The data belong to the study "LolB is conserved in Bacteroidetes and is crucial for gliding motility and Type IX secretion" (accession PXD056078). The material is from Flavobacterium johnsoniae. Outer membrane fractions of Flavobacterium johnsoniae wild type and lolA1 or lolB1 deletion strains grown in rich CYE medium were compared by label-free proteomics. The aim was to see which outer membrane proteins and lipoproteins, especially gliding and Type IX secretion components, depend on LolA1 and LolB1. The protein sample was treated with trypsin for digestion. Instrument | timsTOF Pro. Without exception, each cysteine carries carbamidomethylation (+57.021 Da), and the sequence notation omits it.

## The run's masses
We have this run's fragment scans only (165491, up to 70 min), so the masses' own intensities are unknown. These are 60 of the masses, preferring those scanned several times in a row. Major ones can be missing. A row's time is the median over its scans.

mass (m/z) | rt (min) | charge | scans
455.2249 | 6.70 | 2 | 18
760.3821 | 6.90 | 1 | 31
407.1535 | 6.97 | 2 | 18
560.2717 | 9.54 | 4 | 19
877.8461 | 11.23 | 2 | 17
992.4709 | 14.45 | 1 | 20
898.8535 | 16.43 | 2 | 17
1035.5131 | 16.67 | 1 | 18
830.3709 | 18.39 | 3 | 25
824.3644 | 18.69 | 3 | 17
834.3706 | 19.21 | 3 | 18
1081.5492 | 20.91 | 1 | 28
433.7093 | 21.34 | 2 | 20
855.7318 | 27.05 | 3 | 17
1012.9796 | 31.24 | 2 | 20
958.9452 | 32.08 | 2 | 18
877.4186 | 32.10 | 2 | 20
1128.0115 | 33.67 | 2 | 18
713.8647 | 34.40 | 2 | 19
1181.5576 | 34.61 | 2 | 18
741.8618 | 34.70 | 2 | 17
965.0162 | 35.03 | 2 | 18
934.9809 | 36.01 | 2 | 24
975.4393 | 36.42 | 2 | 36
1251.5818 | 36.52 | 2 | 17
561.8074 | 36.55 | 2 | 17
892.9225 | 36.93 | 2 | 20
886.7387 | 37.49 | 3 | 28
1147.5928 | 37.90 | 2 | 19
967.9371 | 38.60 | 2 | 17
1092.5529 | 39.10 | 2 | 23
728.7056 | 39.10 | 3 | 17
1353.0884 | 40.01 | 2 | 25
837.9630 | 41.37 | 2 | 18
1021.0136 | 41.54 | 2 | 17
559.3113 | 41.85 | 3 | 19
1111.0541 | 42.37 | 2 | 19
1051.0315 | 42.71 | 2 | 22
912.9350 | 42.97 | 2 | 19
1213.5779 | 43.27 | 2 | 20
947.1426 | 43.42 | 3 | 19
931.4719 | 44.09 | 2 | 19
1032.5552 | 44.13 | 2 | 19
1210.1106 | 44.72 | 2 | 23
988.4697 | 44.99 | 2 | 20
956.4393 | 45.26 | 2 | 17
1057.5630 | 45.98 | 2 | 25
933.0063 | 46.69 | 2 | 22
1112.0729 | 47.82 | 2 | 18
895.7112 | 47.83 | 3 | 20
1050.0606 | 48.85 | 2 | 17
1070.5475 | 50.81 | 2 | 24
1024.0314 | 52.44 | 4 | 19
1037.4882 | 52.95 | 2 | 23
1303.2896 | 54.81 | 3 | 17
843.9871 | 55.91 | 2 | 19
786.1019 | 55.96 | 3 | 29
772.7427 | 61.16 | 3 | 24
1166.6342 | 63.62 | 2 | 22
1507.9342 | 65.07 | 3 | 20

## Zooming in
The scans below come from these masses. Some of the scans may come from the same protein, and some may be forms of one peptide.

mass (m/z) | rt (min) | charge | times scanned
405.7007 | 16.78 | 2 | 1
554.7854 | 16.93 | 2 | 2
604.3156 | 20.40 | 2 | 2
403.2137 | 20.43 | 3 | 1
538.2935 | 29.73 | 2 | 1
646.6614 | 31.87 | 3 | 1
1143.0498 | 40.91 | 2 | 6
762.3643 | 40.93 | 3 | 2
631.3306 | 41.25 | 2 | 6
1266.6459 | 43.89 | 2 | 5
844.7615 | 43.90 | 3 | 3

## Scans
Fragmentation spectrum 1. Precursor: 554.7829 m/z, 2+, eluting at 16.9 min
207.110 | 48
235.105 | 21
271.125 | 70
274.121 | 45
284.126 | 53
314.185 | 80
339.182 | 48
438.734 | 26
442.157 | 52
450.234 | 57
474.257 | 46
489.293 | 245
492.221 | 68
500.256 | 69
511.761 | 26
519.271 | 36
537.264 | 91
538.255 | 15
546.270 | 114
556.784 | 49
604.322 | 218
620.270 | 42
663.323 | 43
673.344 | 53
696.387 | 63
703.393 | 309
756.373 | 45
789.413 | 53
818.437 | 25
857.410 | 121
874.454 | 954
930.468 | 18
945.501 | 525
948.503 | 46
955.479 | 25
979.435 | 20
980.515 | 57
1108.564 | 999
Best candidate: YAGNVDKWR [99%]
From: RagB/SusD domain protein (Fjoh_2044, A5FI96)
Labelled peaks:
* 489.293 = y_3
* 604.322 = y_4
* 703.393 = y_5
* 874.454 = y_7
* 945.501 = y_8
* 235.105 = b_2
* 620.270 = b_6
* 274.121 = b_3-18
* 207.110 = a_2
* 546.270 = prec-17^2+
* 1108.564 = prec

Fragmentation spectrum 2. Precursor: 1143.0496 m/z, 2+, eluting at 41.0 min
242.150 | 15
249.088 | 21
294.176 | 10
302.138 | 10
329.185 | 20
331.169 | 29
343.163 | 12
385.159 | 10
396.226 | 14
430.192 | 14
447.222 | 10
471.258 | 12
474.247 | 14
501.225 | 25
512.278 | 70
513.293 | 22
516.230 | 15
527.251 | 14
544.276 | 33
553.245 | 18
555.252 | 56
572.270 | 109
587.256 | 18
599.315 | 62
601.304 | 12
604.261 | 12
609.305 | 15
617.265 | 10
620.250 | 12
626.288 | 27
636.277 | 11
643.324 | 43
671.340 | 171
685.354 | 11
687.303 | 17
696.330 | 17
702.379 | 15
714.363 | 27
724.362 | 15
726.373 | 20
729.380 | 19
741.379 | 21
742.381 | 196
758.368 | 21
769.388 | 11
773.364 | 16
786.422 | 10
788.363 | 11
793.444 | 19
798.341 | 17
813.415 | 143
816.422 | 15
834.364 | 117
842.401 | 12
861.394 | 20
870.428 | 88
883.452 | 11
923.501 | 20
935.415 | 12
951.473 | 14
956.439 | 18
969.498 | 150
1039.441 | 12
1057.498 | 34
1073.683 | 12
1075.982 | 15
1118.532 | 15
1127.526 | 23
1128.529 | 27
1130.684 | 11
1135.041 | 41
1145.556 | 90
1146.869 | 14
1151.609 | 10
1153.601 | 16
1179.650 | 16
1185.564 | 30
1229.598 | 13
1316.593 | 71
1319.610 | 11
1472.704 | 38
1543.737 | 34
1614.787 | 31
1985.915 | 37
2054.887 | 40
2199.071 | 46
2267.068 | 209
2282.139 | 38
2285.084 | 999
Best candidate: TQAEAAVAAGVMQTNDQSAFFK [99%]
From: RagB/SusD domain protein (Fjoh_2044, A5FI96)
Labelled peaks:
* 294.176 = y_2
* 512.278 = y_4
* 599.315 = y_5
* 842.401 = y_7
* 956.439 = y_8
* 1057.498 = y_9
* 1185.564 = y_10
* 1316.593 = y_11
* 1472.704 = y_13
* 1543.737 = y_14
* 1614.787 = y_15
* 430.192 = b_4
* 501.225 = b_5
* 572.270 = b_6
* 671.340 = b_7
* 742.381 = b_8
* 813.415 = b_9
* 870.428 = b_10
* 969.498 = b_11
* 555.252 = b_6-17
* 724.362 = b_8-18
* 951.473 = b_11-18
* 544.276 = a_6
* 2285.084 = prec
* 242.150 = internal AAV
* 343.163 = internal AEAA

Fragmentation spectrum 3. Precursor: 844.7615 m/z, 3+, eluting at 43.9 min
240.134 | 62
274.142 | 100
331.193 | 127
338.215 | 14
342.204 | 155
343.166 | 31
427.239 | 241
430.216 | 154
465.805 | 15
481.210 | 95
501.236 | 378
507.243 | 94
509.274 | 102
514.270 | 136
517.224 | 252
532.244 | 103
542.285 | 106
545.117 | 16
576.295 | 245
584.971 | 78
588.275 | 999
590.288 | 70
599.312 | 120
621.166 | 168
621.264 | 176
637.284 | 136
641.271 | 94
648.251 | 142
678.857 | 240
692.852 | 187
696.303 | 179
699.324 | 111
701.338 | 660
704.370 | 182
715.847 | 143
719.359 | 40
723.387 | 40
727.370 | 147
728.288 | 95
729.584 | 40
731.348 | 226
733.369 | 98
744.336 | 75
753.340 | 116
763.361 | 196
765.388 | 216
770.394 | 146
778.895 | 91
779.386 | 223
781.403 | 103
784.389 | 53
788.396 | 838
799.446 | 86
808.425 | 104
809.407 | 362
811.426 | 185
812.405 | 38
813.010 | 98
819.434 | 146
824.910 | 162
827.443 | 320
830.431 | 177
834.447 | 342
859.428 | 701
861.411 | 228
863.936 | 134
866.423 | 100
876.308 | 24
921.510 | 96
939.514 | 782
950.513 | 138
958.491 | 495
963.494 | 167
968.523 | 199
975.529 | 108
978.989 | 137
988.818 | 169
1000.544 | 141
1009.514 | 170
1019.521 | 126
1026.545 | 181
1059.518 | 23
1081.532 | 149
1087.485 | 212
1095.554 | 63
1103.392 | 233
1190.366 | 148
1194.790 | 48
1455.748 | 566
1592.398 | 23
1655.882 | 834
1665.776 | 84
Best candidate: LLDEANAVLSTSSTATVASLSPNDR [90%]
From: RagB/SusD domain protein (Fjoh_2044, A5FI96)
Labelled peaks:
* 501.236 = y_4
* 588.275 = y_5
* 788.396 = y_7
* 859.428 = y_8
* 430.216 = y_8^2+
* 958.491 = y_9
* 342.204 = b_3
* 542.285 = b_5
* 727.370 = b_7
* 939.514 = b_9
* 1026.545 = b_10
* 770.394 = y_7-18
* 808.425 = b_8-18
* 809.407 = b_8-17
* 921.510 = b_9-18
* 1009.514 = b_10-17
* 1455.748 = b_15-18
* 274.142 = internal TAT

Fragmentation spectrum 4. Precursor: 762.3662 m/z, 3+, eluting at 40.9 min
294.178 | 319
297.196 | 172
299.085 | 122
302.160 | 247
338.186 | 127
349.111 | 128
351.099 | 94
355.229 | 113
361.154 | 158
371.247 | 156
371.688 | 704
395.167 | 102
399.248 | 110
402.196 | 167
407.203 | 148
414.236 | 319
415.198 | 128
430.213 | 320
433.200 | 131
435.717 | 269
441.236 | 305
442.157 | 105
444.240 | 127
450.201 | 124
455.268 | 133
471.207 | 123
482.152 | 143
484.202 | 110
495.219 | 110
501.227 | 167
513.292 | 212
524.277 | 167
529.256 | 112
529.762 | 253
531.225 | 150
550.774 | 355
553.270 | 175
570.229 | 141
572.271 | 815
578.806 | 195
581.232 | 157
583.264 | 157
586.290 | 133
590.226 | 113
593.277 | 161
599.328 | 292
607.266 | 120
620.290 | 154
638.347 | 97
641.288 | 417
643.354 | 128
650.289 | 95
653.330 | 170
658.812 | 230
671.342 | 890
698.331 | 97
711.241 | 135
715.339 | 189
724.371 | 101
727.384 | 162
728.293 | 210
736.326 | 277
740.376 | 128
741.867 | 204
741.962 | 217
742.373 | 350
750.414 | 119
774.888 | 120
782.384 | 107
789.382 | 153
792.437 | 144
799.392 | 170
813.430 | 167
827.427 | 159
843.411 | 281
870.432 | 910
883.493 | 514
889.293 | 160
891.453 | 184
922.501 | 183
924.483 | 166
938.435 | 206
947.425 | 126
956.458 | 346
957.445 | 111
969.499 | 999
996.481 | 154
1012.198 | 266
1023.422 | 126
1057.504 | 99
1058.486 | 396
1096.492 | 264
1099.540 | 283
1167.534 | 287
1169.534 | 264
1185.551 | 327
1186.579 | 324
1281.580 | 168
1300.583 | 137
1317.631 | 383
The same neutral mass as scan 2, in a different charge state and at about the same time. Recurring here: scan 2's b_9, b_10, b_11, y_2, y_5, y_8, y_9 and y_10.
Best candidate: TQAEAAVAAGVMQTNDQSAFFK [99%]
From: RagB/SusD domain protein (Fjoh_2044, A5FI96)
Labelled peaks:
* 294.178 = y_2
* 599.328 = y_5
* 727.384 = y_6
* 956.458 = y_8
* 1057.504 = y_9
* 529.256 = y_9^2+
* 1185.551 = y_10
* 593.277 = y_10^2+
* 658.812 = y_11^2+
* 501.227 = b_5
* 572.271 = b_6
* 671.342 = b_7
* 742.373 = b_8
* 813.430 = b_9
* 870.432 = b_10
* 969.499 = b_11
* 938.435 = y_8-18
* 1167.534 = y_10-18
* 650.289 = y_11-17^2+
* 484.202 = b_5-17
* 653.330 = b_7-18
* 724.371 = b_8-18
* 361.154 = internal MQT

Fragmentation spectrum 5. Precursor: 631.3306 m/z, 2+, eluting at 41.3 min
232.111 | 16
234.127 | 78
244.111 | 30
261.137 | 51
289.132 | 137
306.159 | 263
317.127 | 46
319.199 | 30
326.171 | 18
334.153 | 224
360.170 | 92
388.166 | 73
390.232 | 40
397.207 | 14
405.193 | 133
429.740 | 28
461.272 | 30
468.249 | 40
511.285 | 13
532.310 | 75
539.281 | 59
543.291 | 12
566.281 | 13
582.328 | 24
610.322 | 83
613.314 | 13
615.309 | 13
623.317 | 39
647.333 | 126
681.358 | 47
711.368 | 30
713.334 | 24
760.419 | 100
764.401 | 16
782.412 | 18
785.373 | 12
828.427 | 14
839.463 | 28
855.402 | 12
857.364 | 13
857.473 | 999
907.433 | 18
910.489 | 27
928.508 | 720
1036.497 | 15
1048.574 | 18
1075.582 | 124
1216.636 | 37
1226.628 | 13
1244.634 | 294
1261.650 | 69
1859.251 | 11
Best candidate: WFAPLDAAAATK [99%]
From: RagB/SusD domain protein (Fjoh_2044, A5FI96)
Labelled peaks:
* 319.199 = y_3
* 390.232 = y_4
* 461.272 = y_5
* 532.310 = y_6
* 647.333 = y_7
* 760.419 = y_8
* 857.473 = y_9
* 928.508 = y_10
* 1075.582 = y_11
* 334.153 = b_2
* 405.193 = b_3
* 839.463 = y_9-18
* 910.489 = y_10-18
* 306.159 = a_2
* 1261.650 = prec
* 326.171 = internal PLD
* 397.207 = internal APLD
* 468.249 = internal PLDAA
* 539.281 = internal PLDAAA

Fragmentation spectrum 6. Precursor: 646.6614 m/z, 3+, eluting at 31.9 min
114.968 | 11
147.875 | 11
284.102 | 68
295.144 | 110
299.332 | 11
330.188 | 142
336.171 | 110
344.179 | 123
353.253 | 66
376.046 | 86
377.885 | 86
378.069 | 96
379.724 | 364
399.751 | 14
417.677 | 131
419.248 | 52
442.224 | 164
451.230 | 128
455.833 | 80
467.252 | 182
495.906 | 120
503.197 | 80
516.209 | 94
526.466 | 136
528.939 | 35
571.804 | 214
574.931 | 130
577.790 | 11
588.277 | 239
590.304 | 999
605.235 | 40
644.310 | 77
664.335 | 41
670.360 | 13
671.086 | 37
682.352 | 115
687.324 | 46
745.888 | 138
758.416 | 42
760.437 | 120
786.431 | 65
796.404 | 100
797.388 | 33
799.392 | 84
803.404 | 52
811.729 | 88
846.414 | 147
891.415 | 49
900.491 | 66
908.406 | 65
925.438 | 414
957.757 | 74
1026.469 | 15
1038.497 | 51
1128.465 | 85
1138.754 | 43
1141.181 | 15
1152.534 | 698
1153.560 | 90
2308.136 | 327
Best candidate: VYRGNPVGGLEDQFGTTK [90%]
From: RagB/SusD domain protein (Fjoh_2044, A5FI96)
Labelled peaks:
* 925.438 = y_8
* 1038.497 = y_9
* 1152.534 = y_11
* 419.248 = b_3
* 590.304 = b_5
* 344.179 = b_6^2+
* 786.431 = b_7
* 571.804 = b_11^2+
* 664.335 = y_6-17
* 908.406 = y_8-17
* 442.224 = b_9-17^2+

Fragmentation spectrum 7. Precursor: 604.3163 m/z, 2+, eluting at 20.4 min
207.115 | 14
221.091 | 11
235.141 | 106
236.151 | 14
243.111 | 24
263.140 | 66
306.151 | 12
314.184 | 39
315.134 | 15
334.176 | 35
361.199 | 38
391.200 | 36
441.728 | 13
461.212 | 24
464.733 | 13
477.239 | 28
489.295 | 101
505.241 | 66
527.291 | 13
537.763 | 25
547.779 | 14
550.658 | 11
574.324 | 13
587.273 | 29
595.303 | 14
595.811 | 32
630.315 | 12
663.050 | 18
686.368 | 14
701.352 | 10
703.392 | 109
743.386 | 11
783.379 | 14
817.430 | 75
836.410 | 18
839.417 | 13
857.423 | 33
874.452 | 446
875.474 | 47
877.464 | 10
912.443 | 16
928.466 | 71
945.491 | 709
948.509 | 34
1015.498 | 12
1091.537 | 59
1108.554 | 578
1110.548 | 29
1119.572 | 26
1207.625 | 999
Compared with scan 1, the neutral mass is about 99.07 Da heavier. Shared peaks include that scan's y_3, y_5, y_7 and y_8. Shifted by that mass: that scan's b_2 to 334.176 (b_3 here).
Best candidate: VYAGNVDKWR [99%]
From: RagB/SusD domain protein (Fjoh_2044, A5FI96)
Labelled peaks:
* 361.199 = y_2
* 489.295 = y_3
* 703.392 = y_5
* 817.430 = y_6
* 874.452 = y_7
* 945.491 = y_8
* 1108.554 = y_9
* 263.140 = b_2
* 334.176 = b_3
* 391.200 = b_4
* 505.241 = b_5
* 686.368 = y_5-17
* 857.423 = y_7-17
* 928.466 = y_8-17
* 464.733 = y_8-17^2+
* 1091.537 = y_9-17
* 1015.498 = b_9-18
* 235.141 = a_2
* 595.303 = prec-18^2+
* 1207.625 = prec
* 243.111 = internal AGN

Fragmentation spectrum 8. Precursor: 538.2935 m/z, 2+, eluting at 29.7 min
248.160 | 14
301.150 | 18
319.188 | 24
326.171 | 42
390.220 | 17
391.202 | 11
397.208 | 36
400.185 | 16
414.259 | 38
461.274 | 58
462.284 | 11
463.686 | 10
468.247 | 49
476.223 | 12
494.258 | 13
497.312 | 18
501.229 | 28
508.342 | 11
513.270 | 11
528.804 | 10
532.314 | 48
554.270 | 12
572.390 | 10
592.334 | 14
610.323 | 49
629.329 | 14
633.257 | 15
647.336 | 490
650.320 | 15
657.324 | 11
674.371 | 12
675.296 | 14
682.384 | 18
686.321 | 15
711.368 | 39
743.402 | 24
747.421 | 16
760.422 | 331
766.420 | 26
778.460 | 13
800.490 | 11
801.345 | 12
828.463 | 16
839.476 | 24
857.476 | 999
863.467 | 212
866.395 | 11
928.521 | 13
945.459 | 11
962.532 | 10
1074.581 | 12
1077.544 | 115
Relative to scan 5, this peptide measures about 186.07 Da lighter. Shared peaks include that scan's y_5, y_6, y_7, y_8, y_9 and y_10.
Best candidate: FAPLDAAAATK [99%]
From: RagB/SusD domain protein (Fjoh_2044, A5FI96)
Labelled peaks:
* 248.160 = y_2
* 461.274 = y_5
* 532.314 = y_6
* 647.336 = y_7
* 760.422 = y_8
* 857.476 = y_9
* 928.521 = y_10
* 629.329 = y_7-18
* 743.402 = y_8-17
* 839.476 = y_9-18
* 326.171 = internal PLD
* 397.208 = internal APLD
* 468.247 = internal PLDAA

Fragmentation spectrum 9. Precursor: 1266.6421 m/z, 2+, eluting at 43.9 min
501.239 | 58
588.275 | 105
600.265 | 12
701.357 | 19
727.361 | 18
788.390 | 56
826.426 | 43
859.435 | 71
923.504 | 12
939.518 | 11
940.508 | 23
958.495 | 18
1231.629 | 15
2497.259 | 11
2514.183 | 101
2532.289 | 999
Same neutral mass as scan 3, in a different charge state and at about the same time. Shared peaks include scan 3's b_7, b_9, y_4, y_5, y_7, y_8 and y_9.
Best candidate: LLDEANAVLSTSSTATVASLSPNDR [90%]
From: RagB/SusD domain protein (Fjoh_2044, A5FI96)
Labelled peaks:
* 501.239 = y_4
* 588.275 = y_5
* 701.357 = y_6
* 788.390 = y_7
* 859.435 = y_8
* 958.495 = y_9
* 1231.629 = y_12
* 727.361 = b_7
* 826.426 = b_8
* 939.518 = b_9
* 2532.289 = prec

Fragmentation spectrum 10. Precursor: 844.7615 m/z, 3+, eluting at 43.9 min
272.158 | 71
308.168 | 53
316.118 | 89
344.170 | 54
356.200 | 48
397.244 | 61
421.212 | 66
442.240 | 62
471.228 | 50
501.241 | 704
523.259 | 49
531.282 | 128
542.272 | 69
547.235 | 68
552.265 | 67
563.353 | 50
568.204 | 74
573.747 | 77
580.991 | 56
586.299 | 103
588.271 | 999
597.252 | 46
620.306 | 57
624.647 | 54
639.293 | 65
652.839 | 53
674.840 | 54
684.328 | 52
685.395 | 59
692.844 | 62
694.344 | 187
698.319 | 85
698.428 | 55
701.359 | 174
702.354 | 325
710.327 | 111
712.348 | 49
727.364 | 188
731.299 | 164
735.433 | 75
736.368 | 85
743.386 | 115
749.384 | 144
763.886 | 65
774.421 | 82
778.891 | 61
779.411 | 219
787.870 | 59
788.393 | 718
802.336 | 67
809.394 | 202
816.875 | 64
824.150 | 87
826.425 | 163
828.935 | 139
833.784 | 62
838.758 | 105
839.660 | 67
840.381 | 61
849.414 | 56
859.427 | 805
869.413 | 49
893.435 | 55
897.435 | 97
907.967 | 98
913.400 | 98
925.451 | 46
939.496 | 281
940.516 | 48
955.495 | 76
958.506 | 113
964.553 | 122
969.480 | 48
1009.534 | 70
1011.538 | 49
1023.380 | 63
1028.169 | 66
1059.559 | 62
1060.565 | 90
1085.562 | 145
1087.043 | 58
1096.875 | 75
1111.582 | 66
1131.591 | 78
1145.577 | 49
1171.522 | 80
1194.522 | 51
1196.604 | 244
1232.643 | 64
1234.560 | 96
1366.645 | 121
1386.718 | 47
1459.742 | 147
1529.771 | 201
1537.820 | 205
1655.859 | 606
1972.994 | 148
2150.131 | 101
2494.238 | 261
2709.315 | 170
Same precursor as scan 3 and at about the same time. Recurring here: that scan's b_5, b_7, b_9, y_4, y_5, y_7, y_8 and y_9.
Best candidate: LLDEANAVLSTSSTATVASLSPNDR [90%]
From: RagB/SusD domain protein (Fjoh_2044, A5FI96)
Labelled peaks:
* 501.241 = y_4
* 588.271 = y_5
* 701.359 = y_6
* 788.393 = y_7
* 859.427 = y_8
* 958.506 = y_9
* 1059.559 = y_10
* 542.272 = b_5
* 727.364 = b_7
* 826.425 = b_8
* 939.496 = b_9
* 684.328 = y_6-17
* 421.212 = y_8-18^2+
* 694.344 = y_14-18^2+
* 1972.994 = y_20-18
* 1087.043 = y_22-18^2+
* 639.293 = b_6-17
* 710.327 = b_7-17
* 809.394 = b_8-17
* 1009.534 = b_10-17
* 1196.604 = b_12-18
* 1655.859 = b_17-18
* 838.758 = prec-18^3+
* 272.158 = internal ATV

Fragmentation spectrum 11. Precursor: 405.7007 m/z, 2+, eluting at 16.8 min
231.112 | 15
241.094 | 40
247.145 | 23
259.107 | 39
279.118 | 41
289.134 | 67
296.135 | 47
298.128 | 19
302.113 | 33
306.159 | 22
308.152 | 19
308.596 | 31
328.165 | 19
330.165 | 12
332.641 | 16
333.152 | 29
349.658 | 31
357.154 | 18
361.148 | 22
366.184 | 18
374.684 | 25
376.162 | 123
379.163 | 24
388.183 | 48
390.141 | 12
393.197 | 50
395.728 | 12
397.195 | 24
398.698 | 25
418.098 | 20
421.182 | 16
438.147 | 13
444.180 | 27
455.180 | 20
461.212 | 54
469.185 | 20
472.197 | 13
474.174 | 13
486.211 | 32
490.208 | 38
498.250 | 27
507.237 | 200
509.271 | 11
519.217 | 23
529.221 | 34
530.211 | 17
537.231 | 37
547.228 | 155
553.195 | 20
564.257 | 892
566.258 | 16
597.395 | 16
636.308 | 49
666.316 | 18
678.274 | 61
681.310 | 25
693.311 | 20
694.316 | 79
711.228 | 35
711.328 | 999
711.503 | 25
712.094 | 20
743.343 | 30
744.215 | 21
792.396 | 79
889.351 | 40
Best candidate: VFGNSMR [99%]
From: RagB/SusD domain protein (Fjoh_2044, A5FI96)
Labelled peaks:
* 306.159 = y_2
* 393.197 = y_3
* 507.237 = y_4
* 564.257 = y_5
* 711.328 = y_6
* 247.145 = b_2
* 289.134 = y_2-17
* 376.162 = y_3-17
* 490.208 = y_4-17
* 547.228 = y_5-17
* 693.311 = y_6-18
* 241.094 = internal GNS-18
* 259.107 = internal GNS

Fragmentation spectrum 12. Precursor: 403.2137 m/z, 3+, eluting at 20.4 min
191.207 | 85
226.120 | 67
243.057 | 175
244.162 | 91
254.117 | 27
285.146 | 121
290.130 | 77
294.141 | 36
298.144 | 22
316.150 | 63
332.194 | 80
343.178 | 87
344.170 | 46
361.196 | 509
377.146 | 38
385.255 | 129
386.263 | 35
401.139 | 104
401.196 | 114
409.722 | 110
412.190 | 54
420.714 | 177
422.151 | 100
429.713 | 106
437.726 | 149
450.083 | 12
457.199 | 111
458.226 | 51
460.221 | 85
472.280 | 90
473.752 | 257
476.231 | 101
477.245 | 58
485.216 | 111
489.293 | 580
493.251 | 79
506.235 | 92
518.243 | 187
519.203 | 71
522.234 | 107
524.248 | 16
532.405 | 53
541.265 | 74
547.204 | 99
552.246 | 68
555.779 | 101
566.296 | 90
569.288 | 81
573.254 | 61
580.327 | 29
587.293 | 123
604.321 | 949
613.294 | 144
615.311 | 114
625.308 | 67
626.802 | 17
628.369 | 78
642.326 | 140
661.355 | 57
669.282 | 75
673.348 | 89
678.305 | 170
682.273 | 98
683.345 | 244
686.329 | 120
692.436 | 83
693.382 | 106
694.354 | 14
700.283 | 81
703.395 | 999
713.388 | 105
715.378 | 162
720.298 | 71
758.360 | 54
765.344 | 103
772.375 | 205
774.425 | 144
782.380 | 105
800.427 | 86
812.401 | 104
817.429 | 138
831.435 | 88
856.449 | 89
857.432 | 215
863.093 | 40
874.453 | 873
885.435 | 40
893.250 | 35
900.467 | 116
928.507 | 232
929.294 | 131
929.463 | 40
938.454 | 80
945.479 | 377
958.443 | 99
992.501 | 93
Same neutral mass as scan 7, in a different charge state and at about the same time. Shared peaks include that scan's y_2, y_3, y_5, y_6, y_7 and y_8.
Best candidate: VYAGNVDKWR [99%]
From: RagB/SusD domain protein (Fjoh_2044, A5FI96)
Labelled peaks:
* 361.196 = y_2
* 489.293 = y_3
* 703.395 = y_5
* 817.429 = y_6
* 874.453 = y_7
* 437.726 = y_7^2+
* 945.479 = y_8
* 604.321 = b_6
* 344.170 = y_2-17
* 856.449 = y_7-18
* 857.432 = y_7-17
* 587.293 = b_6-17

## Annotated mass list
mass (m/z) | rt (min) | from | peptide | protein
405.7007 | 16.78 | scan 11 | VFGNSMR | RagB/SusD domain protein (A5FI96)
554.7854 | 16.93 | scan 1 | YAGNVDKWR | RagB/SusD domain protein (A5FI96)
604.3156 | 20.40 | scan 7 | VYAGNVDKWR | RagB/SusD domain protein (A5FI96)
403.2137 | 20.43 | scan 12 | VYAGNVDKWR | RagB/SusD domain protein (A5FI96)
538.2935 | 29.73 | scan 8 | FAPLDAAAATK | RagB/SusD domain protein (A5FI96)
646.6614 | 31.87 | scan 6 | VYRGNPVGGLEDQFGTTK | RagB/SusD domain protein (A5FI96)
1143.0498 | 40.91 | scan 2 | TQAEAAVAAGVMQTNDQSAFFK | RagB/SusD domain protein (A5FI96)
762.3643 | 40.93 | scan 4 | TQAEAAVAAGVMQTNDQSAFFK | RagB/SusD domain protein (A5FI96)
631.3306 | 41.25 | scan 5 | WFAPLDAAAATK | RagB/SusD domain protein (A5FI96)
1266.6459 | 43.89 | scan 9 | LLDEANAVLSTSSTATVASLSPNDR | RagB/SusD domain protein (A5FI96)
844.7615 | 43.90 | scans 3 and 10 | LLDEANAVLSTSSTATVASLSPNDR | RagB/SusD domain protein (A5FI96)

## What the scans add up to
- Scans 1, 2, 3, 4, 5, 6, 7, 8, 9, 10, 11 and 12: 8 peptides of RagB/SusD domain protein (Fjoh_2044, A5FI96). These scans cover residues 183-224, 241-262 and 301-330 of its 532 residues.